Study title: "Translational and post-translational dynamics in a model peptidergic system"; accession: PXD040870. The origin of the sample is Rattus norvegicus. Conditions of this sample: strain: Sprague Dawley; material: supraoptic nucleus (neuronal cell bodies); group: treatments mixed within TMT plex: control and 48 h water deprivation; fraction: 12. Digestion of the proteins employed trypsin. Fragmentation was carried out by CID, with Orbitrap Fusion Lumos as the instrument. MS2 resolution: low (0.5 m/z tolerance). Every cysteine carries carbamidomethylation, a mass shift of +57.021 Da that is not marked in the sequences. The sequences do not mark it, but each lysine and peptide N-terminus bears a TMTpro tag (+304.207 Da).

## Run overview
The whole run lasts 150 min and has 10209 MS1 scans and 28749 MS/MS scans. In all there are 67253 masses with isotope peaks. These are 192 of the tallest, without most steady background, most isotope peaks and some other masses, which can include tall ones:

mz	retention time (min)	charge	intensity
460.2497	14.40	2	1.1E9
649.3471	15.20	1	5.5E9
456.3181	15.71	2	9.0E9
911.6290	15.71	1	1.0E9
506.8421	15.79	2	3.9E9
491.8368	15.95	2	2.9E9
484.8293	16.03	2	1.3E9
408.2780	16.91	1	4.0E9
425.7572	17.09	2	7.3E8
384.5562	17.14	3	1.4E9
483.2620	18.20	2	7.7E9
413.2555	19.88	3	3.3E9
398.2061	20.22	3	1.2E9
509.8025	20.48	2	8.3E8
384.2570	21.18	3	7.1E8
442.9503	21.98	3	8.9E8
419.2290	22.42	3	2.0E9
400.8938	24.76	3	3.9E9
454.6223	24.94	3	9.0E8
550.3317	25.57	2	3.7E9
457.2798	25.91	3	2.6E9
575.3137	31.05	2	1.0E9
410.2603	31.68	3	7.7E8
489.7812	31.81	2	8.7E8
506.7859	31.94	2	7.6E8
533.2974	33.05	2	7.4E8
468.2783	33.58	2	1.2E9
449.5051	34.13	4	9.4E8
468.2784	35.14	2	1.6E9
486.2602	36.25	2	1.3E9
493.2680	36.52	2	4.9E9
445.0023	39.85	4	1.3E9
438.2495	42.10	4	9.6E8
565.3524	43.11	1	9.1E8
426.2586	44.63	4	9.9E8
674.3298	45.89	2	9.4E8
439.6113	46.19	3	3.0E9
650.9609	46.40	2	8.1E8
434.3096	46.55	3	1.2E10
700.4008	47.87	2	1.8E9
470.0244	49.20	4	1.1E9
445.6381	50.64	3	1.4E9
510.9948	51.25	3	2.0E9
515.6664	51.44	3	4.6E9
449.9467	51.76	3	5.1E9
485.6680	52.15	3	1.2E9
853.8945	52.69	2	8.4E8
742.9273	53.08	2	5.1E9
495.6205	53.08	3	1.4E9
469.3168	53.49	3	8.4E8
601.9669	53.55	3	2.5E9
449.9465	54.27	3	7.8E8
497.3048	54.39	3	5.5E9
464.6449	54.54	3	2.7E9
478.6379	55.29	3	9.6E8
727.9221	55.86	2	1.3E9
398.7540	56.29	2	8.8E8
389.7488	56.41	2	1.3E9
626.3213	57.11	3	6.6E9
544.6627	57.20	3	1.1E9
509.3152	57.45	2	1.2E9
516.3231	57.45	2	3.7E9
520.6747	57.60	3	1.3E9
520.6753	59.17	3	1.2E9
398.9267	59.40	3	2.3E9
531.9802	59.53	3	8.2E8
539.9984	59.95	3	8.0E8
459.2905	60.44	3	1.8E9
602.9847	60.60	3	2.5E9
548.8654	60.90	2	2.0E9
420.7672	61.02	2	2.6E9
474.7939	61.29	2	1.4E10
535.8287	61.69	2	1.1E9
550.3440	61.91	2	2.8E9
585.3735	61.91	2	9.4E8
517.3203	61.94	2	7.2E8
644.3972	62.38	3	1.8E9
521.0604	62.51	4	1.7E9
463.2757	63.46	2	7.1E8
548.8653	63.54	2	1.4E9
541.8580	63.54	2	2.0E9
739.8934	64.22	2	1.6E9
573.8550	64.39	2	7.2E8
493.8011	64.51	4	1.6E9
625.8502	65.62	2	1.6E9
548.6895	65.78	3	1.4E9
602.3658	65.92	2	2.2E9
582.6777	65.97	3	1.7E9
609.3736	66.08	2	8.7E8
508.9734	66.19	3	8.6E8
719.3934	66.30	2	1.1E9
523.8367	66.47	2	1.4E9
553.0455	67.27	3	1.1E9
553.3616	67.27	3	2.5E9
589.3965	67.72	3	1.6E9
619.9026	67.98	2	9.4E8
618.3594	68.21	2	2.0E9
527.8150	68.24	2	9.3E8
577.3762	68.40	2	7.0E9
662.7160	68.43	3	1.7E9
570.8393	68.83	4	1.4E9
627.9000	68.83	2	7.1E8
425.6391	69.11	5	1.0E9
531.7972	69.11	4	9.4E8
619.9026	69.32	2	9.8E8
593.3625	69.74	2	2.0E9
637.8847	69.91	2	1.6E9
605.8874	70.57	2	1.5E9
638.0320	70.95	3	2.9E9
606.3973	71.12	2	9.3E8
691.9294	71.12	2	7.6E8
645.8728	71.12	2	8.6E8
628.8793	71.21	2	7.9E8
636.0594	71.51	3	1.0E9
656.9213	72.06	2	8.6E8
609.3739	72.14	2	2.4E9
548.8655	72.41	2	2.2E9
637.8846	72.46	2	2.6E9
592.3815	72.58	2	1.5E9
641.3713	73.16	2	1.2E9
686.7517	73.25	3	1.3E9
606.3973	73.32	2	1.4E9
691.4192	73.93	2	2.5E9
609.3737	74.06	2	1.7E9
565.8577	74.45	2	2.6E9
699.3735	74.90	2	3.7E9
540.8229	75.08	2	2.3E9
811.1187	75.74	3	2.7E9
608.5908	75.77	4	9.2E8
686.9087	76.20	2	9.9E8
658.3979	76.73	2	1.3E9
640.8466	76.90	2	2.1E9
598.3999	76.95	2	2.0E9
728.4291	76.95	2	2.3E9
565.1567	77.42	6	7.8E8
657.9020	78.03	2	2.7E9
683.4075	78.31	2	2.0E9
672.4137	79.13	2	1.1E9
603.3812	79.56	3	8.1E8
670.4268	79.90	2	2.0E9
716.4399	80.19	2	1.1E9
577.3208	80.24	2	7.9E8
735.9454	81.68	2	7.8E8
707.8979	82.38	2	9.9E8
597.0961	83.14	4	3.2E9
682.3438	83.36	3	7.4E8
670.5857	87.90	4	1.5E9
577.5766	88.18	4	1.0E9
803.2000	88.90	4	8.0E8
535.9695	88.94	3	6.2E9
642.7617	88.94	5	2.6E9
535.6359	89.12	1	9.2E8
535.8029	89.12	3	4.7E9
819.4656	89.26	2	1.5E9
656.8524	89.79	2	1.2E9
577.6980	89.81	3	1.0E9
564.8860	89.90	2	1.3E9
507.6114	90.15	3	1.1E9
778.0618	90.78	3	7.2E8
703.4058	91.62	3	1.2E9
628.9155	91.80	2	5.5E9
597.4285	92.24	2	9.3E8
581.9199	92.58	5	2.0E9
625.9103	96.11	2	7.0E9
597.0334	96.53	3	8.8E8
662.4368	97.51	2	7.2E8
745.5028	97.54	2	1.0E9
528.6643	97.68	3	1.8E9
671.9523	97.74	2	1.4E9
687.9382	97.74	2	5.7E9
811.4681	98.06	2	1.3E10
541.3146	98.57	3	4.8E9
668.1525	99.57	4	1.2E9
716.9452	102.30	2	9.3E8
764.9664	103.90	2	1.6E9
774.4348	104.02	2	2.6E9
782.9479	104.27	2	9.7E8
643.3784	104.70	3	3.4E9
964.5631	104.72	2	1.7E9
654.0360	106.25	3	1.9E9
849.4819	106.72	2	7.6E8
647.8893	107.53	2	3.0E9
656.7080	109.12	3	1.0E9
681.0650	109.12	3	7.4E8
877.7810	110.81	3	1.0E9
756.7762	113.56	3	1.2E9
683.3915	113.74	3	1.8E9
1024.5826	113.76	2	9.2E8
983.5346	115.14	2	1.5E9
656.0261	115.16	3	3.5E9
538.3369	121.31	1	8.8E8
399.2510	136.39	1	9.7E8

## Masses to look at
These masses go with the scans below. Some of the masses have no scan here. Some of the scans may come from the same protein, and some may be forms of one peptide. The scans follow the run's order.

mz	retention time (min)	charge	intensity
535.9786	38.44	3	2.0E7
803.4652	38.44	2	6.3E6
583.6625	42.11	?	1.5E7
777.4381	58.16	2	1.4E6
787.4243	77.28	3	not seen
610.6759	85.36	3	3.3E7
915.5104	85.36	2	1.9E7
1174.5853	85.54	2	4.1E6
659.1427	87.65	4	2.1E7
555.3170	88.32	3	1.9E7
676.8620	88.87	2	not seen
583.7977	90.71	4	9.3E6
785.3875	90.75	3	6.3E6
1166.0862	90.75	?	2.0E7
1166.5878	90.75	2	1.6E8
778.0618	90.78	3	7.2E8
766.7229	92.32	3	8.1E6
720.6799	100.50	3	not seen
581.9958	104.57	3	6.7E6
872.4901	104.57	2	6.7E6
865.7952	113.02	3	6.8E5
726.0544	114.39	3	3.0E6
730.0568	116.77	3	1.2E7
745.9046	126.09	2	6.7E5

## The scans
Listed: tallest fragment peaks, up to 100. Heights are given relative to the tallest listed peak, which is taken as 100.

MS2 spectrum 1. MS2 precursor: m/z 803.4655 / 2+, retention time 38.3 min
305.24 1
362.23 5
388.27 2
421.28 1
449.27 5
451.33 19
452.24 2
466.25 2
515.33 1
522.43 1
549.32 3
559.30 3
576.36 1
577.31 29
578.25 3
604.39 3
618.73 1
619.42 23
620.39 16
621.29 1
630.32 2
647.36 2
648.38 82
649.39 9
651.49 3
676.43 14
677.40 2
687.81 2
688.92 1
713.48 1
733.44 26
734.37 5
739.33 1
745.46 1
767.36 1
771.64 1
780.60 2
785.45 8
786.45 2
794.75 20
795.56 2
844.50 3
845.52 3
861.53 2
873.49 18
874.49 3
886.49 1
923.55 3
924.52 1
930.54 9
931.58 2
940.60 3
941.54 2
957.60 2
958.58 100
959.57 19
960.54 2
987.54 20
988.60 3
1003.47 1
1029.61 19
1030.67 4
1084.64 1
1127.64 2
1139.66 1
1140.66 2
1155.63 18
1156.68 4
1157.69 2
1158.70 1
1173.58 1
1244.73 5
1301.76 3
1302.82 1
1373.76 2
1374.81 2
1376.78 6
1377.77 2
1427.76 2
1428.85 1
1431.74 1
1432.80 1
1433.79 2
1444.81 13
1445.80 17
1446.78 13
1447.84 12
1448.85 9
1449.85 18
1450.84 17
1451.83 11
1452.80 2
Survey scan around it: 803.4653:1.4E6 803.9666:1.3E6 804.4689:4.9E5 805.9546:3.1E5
Peak assignments:
451.33  y1
619.42  y3
676.43  y4
733.44  y5
861.53  y6
958.58  y7
1029.61  y8
1244.73  y10
362.23  b1
449.27  b2
577.31  b3
648.38  b4
873.49  b6
930.54  b7
987.54  b8
1155.63  b10
844.50  y6-NH3
940.60  y7-H2O
1140.66  y9-NH3
559.30  b3-H2O
549.32  a3
845.52  a6
1127.64  a10
794.75  prec-H2O^2
452.24  y1 iso1
578.25  b3 iso1
649.39  b4 iso1
677.40  y4 iso1
734.37  y5 iso1
874.49  b6 iso1
931.58  b7 iso1
959.57  y7 iso1
988.60  b8 iso1
1030.67  y8 iso1
1156.68  b10 iso1
Plausible peptides:
- GSQAPQGGPAK 0.99
Source protein: Calcium/calmodulin-dependent protein kinase kinase 1 (Camkk1, P97756)

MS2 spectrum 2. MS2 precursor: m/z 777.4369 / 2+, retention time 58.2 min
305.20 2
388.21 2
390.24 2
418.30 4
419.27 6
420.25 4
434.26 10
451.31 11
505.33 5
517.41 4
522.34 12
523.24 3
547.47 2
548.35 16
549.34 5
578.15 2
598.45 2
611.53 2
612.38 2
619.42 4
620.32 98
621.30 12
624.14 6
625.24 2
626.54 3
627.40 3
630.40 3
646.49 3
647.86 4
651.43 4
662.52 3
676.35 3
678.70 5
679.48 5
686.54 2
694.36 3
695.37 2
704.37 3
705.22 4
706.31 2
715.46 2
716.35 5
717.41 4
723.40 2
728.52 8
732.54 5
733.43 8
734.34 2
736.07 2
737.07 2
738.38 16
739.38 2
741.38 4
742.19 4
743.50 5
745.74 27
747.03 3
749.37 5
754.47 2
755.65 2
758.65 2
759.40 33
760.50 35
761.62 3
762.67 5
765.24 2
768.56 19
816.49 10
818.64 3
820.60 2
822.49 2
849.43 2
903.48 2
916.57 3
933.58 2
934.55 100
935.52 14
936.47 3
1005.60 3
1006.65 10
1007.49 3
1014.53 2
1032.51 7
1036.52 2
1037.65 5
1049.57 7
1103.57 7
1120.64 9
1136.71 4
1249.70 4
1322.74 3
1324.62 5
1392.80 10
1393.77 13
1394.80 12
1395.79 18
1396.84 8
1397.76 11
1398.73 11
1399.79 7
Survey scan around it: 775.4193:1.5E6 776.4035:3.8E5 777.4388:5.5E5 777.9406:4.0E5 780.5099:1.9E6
Peak assignments:
451.31  y1
522.34  y2
651.43  y3
738.38  y4
934.55  y6
1049.57  y7
1120.64  y8
434.26  b1
620.32  b3
717.41  b4
816.49  b5
903.48  b6
916.57  y6-H2O
1014.53  b7-H2O
768.56  prec-H2O^2
523.24  y2 iso1
621.30  b3 iso1
739.38  y4 iso1
935.52  y6 iso1
Plausible peptides:
- EADPVSEAK 0.99
Source protein: Formin-binding protein 4 (Fnbp4, A6HN70)

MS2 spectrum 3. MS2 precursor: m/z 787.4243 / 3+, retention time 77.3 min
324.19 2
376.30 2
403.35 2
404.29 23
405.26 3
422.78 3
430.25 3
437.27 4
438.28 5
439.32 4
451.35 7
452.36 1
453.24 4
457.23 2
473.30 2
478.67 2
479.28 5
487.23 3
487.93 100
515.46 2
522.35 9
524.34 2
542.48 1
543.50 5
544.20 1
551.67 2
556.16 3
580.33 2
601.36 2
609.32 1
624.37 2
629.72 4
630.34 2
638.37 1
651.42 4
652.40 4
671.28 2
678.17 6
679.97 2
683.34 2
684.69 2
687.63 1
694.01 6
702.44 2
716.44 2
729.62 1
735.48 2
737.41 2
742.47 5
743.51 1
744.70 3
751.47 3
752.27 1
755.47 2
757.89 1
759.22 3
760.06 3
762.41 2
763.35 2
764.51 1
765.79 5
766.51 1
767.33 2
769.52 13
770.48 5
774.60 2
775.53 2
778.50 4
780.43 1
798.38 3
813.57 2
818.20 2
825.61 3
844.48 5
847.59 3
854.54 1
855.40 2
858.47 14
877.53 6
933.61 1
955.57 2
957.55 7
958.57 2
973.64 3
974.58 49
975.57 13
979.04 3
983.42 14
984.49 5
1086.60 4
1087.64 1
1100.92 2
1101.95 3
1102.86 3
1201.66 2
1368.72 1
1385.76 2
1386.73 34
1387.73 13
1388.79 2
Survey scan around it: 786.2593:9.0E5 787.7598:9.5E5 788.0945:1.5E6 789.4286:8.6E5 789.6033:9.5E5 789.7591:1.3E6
Peak assignments:
451.35  y1
522.35  y2
651.42  y3
877.53  y5
974.58  y6
487.93  y6^2
979.04  y15^2
404.29  b1
716.44  b4
844.48  b5
1086.60  b7
1201.66  b8
601.36  b8^2
1386.73  b10
742.47  b11^2
955.57  b15^2
376.30  a1
473.30  a2
405.26  b1 iso1
452.36  y1 iso1
975.57  y6 iso1
1087.64  b7 iso1
1387.73  b10 iso1
Plausible peptides:
- VPSQQIEDGQPPEEAK 0.99
Source protein: Ankyrin 3 (Ank3, A0ABK0M8U1)

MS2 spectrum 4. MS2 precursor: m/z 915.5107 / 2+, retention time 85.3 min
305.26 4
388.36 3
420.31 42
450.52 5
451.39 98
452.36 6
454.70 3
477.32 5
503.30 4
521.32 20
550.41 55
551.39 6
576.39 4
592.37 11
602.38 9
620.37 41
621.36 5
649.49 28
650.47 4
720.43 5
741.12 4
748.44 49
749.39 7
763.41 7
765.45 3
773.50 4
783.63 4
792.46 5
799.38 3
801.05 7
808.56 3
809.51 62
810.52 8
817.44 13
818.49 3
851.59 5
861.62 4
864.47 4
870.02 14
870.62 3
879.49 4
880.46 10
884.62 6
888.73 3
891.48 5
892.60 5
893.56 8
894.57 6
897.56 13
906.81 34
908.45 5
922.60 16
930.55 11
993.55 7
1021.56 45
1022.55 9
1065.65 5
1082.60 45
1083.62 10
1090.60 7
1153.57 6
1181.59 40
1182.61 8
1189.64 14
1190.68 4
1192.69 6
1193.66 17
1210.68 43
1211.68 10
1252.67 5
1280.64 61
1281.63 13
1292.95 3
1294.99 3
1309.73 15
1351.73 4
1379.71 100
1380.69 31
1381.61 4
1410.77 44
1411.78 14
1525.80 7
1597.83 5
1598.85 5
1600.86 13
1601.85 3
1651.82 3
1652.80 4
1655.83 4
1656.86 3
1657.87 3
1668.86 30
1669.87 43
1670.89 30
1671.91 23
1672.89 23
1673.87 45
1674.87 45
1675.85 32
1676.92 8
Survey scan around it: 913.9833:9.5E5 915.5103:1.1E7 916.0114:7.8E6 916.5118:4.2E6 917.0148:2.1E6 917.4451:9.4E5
Peak assignments:
451.39  y1
550.41  y2
649.49  y3
809.51  y4
922.60  y5
1082.60  y6
1210.68  y7
1309.73  y8
1410.77  y9
420.31  b1
521.32  b2
620.37  b3
748.44  b4
908.45  b5
1021.56  b6
1181.59  b7
1280.64  b8
1379.71  b9
792.46  y4-NH3
1065.65  y6-NH3
1192.69  y7-H2O
1193.66  y7-NH3
503.30  b2-H2O
602.38  b3-H2O
891.48  b5-NH3
592.37  a3
720.43  a4
880.46  a5
993.55  a6
1153.57  a7
1252.67  a8
1351.73  a9
906.81  prec-H2O^2
452.36  y1 iso1
551.39  y2 iso1
621.36  b3 iso1
650.47  y3 iso1
749.39  b4 iso1
810.52  y4 iso1
1022.55  b6 iso1
1083.62  y6 iso1
1182.61  b7 iso1
1211.68  y7 iso1
1281.63  b8 iso1
1380.69  b9 iso1
1411.78  y9 iso1
Plausible peptides:
- DTVQCLCVVK 0.99
Source protein: Myelin-associated glycoprotein (Mag, P07722)

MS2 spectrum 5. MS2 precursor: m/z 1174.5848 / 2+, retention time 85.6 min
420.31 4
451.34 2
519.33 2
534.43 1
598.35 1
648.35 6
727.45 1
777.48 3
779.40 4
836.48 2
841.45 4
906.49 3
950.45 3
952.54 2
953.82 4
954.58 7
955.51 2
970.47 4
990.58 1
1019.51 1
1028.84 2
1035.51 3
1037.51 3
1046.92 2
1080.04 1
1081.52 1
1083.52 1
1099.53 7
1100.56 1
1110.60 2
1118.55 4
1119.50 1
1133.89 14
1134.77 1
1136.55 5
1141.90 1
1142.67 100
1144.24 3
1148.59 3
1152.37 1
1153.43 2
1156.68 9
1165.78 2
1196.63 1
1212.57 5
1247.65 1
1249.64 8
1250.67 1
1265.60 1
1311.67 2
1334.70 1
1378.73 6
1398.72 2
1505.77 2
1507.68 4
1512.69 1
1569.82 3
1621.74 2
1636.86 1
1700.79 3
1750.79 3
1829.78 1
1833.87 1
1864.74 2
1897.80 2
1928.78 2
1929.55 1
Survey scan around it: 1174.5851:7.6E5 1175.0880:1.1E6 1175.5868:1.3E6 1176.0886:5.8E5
Peak assignments:
451.34  y1
598.35  y2
841.45  y4
970.47  y5
1099.53  y6
1212.57  y7
1398.72  y9
1569.82  y11
1700.79  y12
1928.78  y14
420.31  b1
648.35  b3
779.40  b4
950.45  b6
1037.51  b7
1136.55  b8
1249.64  b9
1378.73  b10
1507.68  b11
1621.74  b12
1750.79  b13
1897.80  b14
906.49  y13-H2O^2
1019.51  b7-H2O
1118.55  b8-H2O
1165.78  prec-H2O^2
1100.56  y6 iso1
1250.67  b9 iso1
Plausible peptides:
- DVEMGNSVIEENEM(+15.99)K 0.99
Source protein: Excitatory amino acid transporter 1 (Slc1a3, P24942)

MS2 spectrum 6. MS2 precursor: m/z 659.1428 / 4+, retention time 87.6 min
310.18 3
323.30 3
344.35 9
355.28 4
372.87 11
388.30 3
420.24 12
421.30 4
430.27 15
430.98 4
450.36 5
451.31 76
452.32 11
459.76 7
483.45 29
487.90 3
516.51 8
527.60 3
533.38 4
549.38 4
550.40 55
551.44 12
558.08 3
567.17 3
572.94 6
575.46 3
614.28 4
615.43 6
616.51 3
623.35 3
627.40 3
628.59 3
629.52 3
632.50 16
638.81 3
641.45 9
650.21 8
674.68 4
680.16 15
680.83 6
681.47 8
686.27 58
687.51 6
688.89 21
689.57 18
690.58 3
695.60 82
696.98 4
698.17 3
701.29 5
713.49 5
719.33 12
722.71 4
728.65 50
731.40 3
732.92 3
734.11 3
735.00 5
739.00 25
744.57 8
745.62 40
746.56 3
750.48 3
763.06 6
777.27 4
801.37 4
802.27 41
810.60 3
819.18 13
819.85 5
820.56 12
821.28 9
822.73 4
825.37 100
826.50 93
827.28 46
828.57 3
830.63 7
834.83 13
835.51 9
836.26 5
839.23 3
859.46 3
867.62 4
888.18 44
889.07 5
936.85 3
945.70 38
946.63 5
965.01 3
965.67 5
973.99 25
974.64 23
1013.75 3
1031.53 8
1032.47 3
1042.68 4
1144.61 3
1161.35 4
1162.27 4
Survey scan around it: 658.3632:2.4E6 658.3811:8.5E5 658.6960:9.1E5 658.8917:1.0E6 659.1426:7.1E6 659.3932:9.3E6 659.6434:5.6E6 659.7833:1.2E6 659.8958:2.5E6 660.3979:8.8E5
Peak assignments:
451.31  y1
550.40  y2
344.35  y3^2
744.57  y4
372.87  y4^2
859.46  y5
430.27  y5^2
974.64  y6
1031.53  y7
516.51  y7^2
1144.61  y8
686.27  y10^2
834.83  y13^2
739.00  y15^3
420.24  b1
965.67  b3
483.45  b3^2
632.50  b6^2
688.89  b7^2
745.62  b8^2
802.27  b9^2
888.18  b11^2
945.70  b12^2
973.99  b13^2
695.60  b14^3
728.65  b15^3
421.30  b1 iso1
452.32  y1 iso1
551.44  y2 iso1
1032.47  y7 iso1
Plausible peptides:
- DIKPSNLLLGDDGHVK 0.99
Source protein: Calcium/calmodulin-dependent protein kinase kinase 1 (Camkk1, P97756)

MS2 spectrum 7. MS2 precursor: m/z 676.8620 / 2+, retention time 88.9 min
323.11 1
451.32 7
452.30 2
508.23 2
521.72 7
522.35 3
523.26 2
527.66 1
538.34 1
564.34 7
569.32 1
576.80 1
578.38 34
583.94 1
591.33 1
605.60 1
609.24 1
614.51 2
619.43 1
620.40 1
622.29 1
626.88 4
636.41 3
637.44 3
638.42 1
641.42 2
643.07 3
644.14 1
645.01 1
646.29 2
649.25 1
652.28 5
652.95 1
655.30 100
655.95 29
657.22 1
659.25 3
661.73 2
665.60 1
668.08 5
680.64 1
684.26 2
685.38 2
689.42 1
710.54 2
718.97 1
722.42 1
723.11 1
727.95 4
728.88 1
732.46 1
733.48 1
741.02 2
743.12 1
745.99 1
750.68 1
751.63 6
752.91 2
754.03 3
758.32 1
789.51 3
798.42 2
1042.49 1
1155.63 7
Peak assignments: -
Plausible peptides: no peptide assigned

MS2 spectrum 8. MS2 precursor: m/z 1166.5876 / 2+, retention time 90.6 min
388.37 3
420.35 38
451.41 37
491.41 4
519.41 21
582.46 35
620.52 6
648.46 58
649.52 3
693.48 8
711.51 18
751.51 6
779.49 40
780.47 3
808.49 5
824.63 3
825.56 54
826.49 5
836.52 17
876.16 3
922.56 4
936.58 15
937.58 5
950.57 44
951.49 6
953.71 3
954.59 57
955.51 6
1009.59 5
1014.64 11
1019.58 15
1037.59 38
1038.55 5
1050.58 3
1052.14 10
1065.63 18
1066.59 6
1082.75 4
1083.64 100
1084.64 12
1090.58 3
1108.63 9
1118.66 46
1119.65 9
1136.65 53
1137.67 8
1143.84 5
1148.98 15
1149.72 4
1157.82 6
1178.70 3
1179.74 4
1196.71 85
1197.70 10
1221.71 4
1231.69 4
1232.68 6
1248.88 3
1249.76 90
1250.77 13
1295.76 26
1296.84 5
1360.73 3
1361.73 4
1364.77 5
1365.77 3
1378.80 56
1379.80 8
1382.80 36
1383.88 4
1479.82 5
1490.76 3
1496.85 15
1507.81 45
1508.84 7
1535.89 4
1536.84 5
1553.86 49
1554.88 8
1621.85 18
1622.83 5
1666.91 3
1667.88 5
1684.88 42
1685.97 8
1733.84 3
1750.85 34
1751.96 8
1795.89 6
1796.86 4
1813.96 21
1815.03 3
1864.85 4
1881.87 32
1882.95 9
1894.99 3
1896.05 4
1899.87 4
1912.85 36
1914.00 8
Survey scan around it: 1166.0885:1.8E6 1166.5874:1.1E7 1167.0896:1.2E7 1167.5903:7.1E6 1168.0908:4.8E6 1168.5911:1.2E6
Against scan 5, this peptide measures about 15.99 Da lighter. Recurring here: scan 5's b7, b8, b9, b10, b11, b12, b13 and y1. Shifted by that mass: scan 5's b14 to 1881.87, y2 to 582.46, y4 to 825.56, y5 to 954.59, y6 to 1083.64.
Peak assignments:
451.41  y1
582.46  y2
711.51  y3
825.56  y4
954.59  y5
1083.64  y6
1196.71  y7
1295.76  y8
1382.80  y9
1496.85  y10
1553.86  y11
1684.88  y12
1813.96  y13
1912.85  y14
420.35  b1
519.41  b2
648.46  b3
779.49  b4
836.52  b5
950.57  b6
1037.59  b7
1136.65  b8
1249.76  b9
1378.80  b10
1507.81  b11
1621.85  b12
1750.85  b13
1881.87  b14
693.48  y3-H2O
936.58  y5-H2O
1065.63  y6-H2O
1178.70  y7-H2O
1179.74  y7-NH3
1364.77  y9-H2O
1535.89  y11-H2O
1536.84  y11-NH3
1666.91  y12-H2O
1667.88  y12-NH3
1795.89  y13-H2O
1894.99  y14-H2O
1896.05  y14-NH3
1019.58  b7-H2O
1118.66  b8-H2O
1231.69  b9-H2O
1232.68  b9-NH3
1360.73  b10-H2O
1361.73  b10-NH3
1490.76  b11-NH3
1733.84  b13-NH3
1864.85  b14-NH3
491.41  a2
620.52  a3
751.51  a4
922.56  a6
1009.59  a7
1108.63  a8
1221.71  a9
1157.82  prec-H2O^2
649.52  b3 iso1
780.47  b4 iso1
826.49  y4 iso1
951.49  b6 iso1
955.51  y5 iso1
1038.55  b7 iso1
1084.64  y6 iso1
1137.67  b8 iso1
1197.70  y7 iso1
1250.77  b9 iso1
1296.84  y8 iso1
1379.80  b10 iso1
1383.88  y9 iso1
1508.84  b11 iso1
1554.88  y11 iso1
1622.83  b12 iso1
1685.97  y12 iso1
1751.96  b13 iso1
1815.03  y13 iso1
1882.95  b14 iso1
1914.00  y14 iso1
Plausible peptides:
- DVEMGNSVIEENEMK 0.99
Source protein: Excitatory amino acid transporter 1 (Slc1a3, P24942)

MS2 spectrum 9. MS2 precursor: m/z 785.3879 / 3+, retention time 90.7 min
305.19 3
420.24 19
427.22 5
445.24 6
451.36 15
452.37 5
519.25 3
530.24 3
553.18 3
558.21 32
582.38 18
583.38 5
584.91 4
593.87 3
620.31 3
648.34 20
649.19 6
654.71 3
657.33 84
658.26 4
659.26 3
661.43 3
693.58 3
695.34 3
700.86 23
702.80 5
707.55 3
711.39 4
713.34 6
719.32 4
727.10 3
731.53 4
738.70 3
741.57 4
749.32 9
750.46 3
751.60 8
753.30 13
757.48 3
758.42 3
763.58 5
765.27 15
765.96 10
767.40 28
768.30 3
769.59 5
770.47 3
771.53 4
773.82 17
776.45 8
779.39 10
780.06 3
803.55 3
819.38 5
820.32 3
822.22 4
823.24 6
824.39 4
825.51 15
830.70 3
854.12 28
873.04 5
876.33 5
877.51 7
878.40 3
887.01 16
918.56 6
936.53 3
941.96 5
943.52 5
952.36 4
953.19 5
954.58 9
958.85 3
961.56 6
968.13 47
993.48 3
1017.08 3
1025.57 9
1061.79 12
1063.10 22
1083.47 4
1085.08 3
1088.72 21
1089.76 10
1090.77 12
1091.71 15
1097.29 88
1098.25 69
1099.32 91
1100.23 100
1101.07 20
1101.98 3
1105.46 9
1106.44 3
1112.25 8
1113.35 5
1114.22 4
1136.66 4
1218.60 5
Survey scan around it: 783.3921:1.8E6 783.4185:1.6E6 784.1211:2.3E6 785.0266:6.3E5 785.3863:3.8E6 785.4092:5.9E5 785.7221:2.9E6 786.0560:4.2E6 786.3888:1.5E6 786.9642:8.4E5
Relative to scan 8, the neutral mass is about 21.98 Da heavier. The peaks in common include scan 8's b3, b4, b8, y1, y2, y3, y4 and y5. Shifted by that mass: that scan's y6 to 1105.46, y7 to 1218.60.
Peak assignments:
451.36  y1
582.38  y2
711.39  y3
825.51  y4
954.58  y5
1105.46  y6
1218.60  y7
854.12  y12^2
918.56  y13^2
968.13  y14^2
420.24  b1
648.34  b3
779.39  b4
1136.66  b8
700.86  b10^2
765.27  b11^2
887.01  b13^2
936.53  y5-H2O
452.37  y1 iso1
583.38  y2 iso1
649.19  b3 iso1
1106.44  y6 iso1
Plausible peptides:
- DVEMGNSVIEENEMK with a sodium ion in place of a proton (+21.982 Da) (unlocalised) 0.90
Source protein: Excitatory amino acid transporter 1 (Slc1a3, P24942)

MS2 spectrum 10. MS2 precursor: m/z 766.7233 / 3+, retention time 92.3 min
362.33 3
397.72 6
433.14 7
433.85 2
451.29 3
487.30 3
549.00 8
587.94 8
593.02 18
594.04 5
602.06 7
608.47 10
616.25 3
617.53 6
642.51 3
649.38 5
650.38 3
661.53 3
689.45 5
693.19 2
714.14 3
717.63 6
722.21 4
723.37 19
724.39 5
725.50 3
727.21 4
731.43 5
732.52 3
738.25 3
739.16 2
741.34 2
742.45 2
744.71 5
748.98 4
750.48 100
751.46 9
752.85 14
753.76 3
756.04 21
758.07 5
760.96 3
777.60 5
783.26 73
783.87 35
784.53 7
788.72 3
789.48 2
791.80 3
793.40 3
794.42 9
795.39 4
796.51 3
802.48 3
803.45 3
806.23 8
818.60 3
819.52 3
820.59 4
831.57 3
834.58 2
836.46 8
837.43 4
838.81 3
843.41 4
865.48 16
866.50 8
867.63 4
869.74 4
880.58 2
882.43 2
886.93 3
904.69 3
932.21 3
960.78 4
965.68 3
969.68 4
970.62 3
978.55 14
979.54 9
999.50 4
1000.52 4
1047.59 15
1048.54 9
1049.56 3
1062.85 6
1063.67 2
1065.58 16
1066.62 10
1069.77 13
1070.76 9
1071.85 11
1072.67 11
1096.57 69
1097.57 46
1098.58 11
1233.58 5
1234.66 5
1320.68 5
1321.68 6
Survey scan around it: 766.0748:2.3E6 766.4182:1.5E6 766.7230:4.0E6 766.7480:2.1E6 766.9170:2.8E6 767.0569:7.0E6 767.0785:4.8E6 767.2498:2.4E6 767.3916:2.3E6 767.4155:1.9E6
Peak assignments:
689.45  y6
836.46  y7
999.50  y8
1096.57  y9
549.00  y9^2
1233.58  y10
1320.68  y11
752.85  y13^2
723.37  b4
794.42  b5
865.48  b6
978.55  b7
1065.58  b8
608.47  y10-H2O^2
1047.59  b8-H2O
593.02  b9-H2O^2 or y16^3
724.39  b4 iso1
795.39  b5 iso1
866.50  b6 iso1
979.54  b7 iso1
1048.54  b8-H2O iso1
1066.62  b8 iso1
1097.57  y9 iso1
1234.66  y10 iso1
Plausible peptides:
- MSAEAALSHPYFQSLGER 0.99
Source protein: Cyclin-dependent kinase 18 (Cdk18, O35832)

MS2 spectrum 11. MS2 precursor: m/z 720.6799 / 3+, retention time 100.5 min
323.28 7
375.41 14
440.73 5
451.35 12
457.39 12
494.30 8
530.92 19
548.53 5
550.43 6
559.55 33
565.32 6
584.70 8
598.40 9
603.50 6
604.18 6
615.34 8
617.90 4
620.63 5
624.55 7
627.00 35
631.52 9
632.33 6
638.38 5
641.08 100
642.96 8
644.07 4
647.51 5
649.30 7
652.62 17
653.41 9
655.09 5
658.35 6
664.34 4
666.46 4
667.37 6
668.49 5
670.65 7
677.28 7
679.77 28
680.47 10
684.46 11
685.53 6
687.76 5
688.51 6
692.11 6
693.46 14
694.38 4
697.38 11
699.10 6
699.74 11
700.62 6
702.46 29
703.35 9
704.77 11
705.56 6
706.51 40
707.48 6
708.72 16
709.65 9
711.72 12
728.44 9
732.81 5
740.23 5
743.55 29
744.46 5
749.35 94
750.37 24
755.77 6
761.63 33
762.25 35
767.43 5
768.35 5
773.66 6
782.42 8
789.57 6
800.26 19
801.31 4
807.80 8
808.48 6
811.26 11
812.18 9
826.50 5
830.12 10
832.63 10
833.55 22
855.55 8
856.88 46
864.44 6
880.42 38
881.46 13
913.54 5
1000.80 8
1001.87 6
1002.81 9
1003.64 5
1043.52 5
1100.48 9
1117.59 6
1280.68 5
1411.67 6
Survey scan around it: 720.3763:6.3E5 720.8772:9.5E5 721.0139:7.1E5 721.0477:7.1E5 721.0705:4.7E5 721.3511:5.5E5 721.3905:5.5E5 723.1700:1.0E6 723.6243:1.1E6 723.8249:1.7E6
Peak assignments:
494.30  y4
565.32  y5
652.62  y6
749.35  y7
375.41  y7^2
880.42  y8
1100.48  y10
624.55  y11^2
773.66  y14^2
728.44  b3
856.88  b4
913.54  b5
530.92  b6^2
1117.59  b7
559.55  b7^2
1280.68  b8
641.08  b8^2
1411.67  b9
706.51  b9^2
697.38  b9-H2O^2
750.37  y7 iso1
881.46  y8 iso1
Plausible peptides:
- YFLQGM(+15.99)GYMPSASMTR 0.99
Source protein: Isoform 4 of Protein NDRG4 (Ndrg4, Q9Z2L9-4) (or a close relative)

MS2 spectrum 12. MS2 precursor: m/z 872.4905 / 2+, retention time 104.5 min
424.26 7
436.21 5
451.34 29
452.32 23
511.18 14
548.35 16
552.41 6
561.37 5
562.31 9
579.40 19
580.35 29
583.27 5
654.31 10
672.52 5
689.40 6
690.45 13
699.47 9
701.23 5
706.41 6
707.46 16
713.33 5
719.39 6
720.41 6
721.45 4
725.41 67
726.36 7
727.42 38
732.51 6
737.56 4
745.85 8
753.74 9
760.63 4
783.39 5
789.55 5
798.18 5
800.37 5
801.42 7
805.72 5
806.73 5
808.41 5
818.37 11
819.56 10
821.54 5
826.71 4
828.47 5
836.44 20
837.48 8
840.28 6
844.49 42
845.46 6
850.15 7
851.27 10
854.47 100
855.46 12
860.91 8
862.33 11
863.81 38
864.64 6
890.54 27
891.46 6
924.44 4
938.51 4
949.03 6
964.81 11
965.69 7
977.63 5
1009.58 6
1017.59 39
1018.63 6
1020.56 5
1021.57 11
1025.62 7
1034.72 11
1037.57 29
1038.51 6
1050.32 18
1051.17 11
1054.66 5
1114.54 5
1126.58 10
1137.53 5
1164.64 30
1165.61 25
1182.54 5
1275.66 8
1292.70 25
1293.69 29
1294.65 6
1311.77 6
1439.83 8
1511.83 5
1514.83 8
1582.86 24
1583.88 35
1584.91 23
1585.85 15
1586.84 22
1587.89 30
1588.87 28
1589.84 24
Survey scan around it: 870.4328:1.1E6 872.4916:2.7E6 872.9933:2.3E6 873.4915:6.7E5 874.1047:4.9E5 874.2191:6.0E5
Peak assignments:
451.34  y1
579.40  y2
707.46  y3
854.47  y4
1017.59  y5
1164.64  y6
1292.70  y7
452.32  b1
580.35  b2
727.42  b3
890.54  b4
1037.57  b5
1293.69  b7
561.37  y2-H2O
689.40  y3-H2O
690.45  y3-NH3
562.31  b2-H2O
1020.56  b5-NH3
424.26  a1
552.41  a2
699.47  a3
1009.58  a5
863.81  prec-H2O^2
855.46  y4 iso1
891.46  b4 iso1
1018.63  y5 iso1
1038.51  b5 iso1
1294.65  b7 iso1
Plausible peptides:
- FQFYFQQK 0.99
Source protein: Choline/ethanolamine kinase (Chkb, O54783)

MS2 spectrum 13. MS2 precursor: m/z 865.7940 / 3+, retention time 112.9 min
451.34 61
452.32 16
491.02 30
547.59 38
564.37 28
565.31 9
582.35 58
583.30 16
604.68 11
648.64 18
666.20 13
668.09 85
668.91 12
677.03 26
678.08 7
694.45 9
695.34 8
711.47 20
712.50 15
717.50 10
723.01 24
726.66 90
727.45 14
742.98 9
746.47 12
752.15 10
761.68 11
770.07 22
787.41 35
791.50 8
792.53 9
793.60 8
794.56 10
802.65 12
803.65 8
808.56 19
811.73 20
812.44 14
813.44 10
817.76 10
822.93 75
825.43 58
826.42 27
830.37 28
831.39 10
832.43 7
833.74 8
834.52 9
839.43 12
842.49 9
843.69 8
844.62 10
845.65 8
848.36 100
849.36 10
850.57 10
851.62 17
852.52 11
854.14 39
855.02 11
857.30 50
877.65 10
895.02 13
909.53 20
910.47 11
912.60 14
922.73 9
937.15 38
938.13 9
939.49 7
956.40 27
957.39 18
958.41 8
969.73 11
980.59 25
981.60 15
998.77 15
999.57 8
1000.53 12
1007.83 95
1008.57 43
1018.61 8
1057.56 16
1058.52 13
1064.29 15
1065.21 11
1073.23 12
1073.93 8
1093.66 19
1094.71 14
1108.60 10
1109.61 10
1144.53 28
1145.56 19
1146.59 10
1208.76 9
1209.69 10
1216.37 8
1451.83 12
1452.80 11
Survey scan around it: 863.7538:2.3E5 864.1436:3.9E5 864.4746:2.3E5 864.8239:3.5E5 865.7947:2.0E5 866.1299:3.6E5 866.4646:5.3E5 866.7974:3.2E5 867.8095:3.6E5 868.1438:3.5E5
Peak assignments:
451.34  y1
582.35  y2
711.47  y3
825.43  y4
956.40  y5
1057.56  y6
1144.53  y7
808.56  y12^2
746.47  b4
909.53  b5
980.59  b6
1093.66  b7
1208.76  b8
648.64  b9^2
677.03  b10^2
1451.83  b11
726.66  b11^2
770.07  b12^2
1007.83  b16^2
1073.23  b17^2
564.37  y2-H2O
939.49  y5-NH3
668.09  b10-H2O^2
452.32  y1 iso1
583.30  y2 iso1
826.42  y4 iso1
910.47  b5 iso1
957.39  y5 iso1
981.60  b6 iso1
1058.52  y6 iso1
1094.71  b7 iso1
1145.56  y7 iso1
1452.80  b11 iso1
Plausible peptides:
- LINTYALDSGVSTMNEMK 0.99
Source protein: Mitochondrial carrier 2 (Mtch2, A0A8I6AK45)

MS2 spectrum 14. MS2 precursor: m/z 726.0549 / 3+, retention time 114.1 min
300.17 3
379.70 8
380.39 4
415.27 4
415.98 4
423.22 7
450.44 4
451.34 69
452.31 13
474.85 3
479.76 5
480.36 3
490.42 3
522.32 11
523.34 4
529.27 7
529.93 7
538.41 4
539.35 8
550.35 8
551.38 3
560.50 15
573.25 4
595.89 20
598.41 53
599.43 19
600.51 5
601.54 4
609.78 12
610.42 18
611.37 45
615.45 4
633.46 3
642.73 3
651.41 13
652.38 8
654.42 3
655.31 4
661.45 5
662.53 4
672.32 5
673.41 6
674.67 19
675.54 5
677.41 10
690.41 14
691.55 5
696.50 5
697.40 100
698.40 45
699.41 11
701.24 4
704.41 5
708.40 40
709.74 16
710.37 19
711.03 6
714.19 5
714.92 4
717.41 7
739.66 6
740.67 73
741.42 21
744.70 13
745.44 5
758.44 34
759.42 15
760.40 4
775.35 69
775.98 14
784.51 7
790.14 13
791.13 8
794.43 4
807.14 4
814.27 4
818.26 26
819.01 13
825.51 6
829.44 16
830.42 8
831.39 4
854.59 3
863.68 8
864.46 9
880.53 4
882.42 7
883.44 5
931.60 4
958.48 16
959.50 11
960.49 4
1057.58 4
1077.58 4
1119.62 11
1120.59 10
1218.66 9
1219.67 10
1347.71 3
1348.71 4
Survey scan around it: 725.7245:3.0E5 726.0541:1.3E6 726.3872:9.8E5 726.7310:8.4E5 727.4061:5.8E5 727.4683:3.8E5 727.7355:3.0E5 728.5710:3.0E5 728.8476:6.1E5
Peak assignments:
451.34  y1
598.41  y2
758.44  y3
829.44  y4
958.48  y5
1057.58  y6
529.27  y6^2
740.67  y10^2
550.35  b2
697.40  b3
794.43  b4
1119.62  b7
560.50  b7^2
1218.66  b8
609.78  b8^2
1347.71  b9
674.67  b9^2
710.37  b10^2
790.14  b11^2
522.32  a2
452.31  y1 iso1
599.43  y2 iso1
698.40  b3 iso1
759.42  y3 iso1
830.42  y4 iso1
959.50  y5 iso1
1120.59  b7 iso1
Plausible peptides:
- NMFPPN(+0.98)LVEACFK 0.75
- N(+0.98)MFPPNLVEACFK 0.15
Too few site-determining ions to place the modification firmly.
Source protein: Excitatory amino acid transporter 1 (Slc1a3, P24942) (or a close relative)

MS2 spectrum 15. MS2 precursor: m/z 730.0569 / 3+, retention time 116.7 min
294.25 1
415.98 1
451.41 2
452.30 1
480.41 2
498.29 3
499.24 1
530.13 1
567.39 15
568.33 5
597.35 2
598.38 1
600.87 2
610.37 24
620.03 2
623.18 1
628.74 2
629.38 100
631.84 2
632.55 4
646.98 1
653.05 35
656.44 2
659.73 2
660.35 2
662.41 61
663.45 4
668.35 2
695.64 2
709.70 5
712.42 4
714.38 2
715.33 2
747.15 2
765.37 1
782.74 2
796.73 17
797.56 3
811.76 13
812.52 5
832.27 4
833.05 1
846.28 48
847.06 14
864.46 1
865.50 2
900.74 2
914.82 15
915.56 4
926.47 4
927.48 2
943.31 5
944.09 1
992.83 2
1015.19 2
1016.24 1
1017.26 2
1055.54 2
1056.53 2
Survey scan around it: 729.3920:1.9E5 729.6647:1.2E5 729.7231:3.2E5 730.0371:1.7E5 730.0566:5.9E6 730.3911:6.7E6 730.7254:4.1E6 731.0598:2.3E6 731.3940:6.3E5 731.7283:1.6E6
Peak assignments:
498.29  y4
631.84  y11^2
811.76  y14^2
926.47  b5
1055.54  b6
796.73  b11^2
846.28  b12^2
914.82  b13^2
610.37  b13^3
943.31  b14^2
629.38  b14^3
662.41  b15^3
567.39  b2 or y10^2
499.24  y4 iso1
927.48  b5 iso1
1056.53  b6 iso1
Plausible peptides:
- FDFPDELRPAVVHGVW 0.99
Source protein: Myelin-associated glycoprotein (Mag, P07722)

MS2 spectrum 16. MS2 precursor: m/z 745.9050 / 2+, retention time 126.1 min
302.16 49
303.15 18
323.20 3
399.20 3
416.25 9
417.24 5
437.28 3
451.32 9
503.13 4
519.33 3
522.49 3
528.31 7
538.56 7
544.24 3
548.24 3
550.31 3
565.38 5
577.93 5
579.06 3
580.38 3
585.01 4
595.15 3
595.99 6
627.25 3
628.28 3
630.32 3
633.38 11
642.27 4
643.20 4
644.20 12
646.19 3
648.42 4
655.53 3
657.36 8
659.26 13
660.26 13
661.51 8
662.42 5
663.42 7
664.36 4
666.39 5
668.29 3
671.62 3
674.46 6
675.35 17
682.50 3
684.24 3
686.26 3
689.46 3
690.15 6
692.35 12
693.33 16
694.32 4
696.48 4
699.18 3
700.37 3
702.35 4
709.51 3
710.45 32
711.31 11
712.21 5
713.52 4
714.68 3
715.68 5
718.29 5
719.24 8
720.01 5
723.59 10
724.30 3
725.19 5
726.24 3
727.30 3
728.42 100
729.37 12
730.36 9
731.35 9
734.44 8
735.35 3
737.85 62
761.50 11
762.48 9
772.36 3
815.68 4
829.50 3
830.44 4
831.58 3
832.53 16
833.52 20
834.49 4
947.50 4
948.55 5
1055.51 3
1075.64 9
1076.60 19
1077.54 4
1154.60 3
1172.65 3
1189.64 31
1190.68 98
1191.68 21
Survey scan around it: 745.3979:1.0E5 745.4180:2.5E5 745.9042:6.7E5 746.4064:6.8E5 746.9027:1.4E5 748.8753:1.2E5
Peak assignments:
302.16  y2
416.25  y3
544.24  y5
659.26  y6
730.36  y7
1055.51  y10
761.50  b4
832.53  b5
947.50  b6
1075.64  b8
1189.64  b9
399.20  y3-NH3
642.27  y6-NH3
1172.65  b9-NH3
737.85  prec-NH3^2
Plausible peptides:
- MLIVADGANPW 0.99
Source protein: Disco-interacting protein 2 homolog C (Dip2c, D3ZZB0)

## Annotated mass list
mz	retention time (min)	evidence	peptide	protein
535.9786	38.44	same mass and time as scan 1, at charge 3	GSQAPQGGPAK	Camkk1
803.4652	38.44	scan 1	GSQAPQGGPAK	Camkk1
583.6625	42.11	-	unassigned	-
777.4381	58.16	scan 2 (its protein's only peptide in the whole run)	EADPVSEAK	Fnbp4 (rests on one peptide)
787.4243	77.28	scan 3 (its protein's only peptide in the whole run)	VPSQQIEDGQPPEEAK	Ank3 (rests on one peptide)
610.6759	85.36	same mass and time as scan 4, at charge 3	DTVQCLCVVK	Mag
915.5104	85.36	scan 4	DTVQCLCVVK	Mag
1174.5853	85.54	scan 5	DVEMGNSVIEENEM(+15.99)K	Slc1a3
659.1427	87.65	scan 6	DIKPSNLLLGDDGHVK	Camkk1
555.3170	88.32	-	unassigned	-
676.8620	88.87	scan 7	unassigned	-
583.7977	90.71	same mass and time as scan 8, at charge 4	DVEMGNSVIEENEMK	Slc1a3
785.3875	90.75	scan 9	DVEMGNSVIEENEMK with a sodium ion in place of a proton (+21.982 Da); the site is not settled	Slc1a3
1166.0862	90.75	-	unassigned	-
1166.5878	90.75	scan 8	DVEMGNSVIEENEMK	Slc1a3
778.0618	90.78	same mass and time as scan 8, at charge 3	DVEMGNSVIEENEMK	Slc1a3
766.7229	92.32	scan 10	MSAEAALSHPYFQSLGER	Cdk18
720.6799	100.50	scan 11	YFLQGM(+15.99)GYMPSASMTR	Ndrg4 (or a close relative)
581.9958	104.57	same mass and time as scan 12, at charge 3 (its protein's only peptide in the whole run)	FQFYFQQK	Chkb (rests on one peptide)
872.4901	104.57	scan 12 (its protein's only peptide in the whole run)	FQFYFQQK	Chkb (rests on one peptide)
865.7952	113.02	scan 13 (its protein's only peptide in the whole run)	LINTYALDSGVSTMNEMK	Mtch2 (rests on one peptide)
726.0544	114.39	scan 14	NMFPPN(+0.98)LVEACFK (site uncertain)	Slc1a3 (or a close relative)
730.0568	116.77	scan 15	FDFPDELRPAVVHGVW	Mag
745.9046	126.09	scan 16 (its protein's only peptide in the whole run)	MLIVADGANPW	Dip2c (rests on one peptide)

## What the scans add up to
- Scans 1 and 6: 2 peptides of Calcium/calmodulin-dependent protein kinase kinase 1 (Camkk1, P97756). These scans cover residues 178-188 and 275-290 of its 505 residues.
- Scans 4 and 15: 2 peptides of Myelin-associated glycoprotein (Mag, P07722). These scans cover residues 44-59 and 426-435 of its 626 residues.
- Scans 5, 8, 9 and 14: 2 peptides of Excitatory amino acid transporter 1 (Slc1a3, P24942). These scans cover residues 176-188 and 506-520 of its 543 residues. 1 of the peptides could also come from a close relative.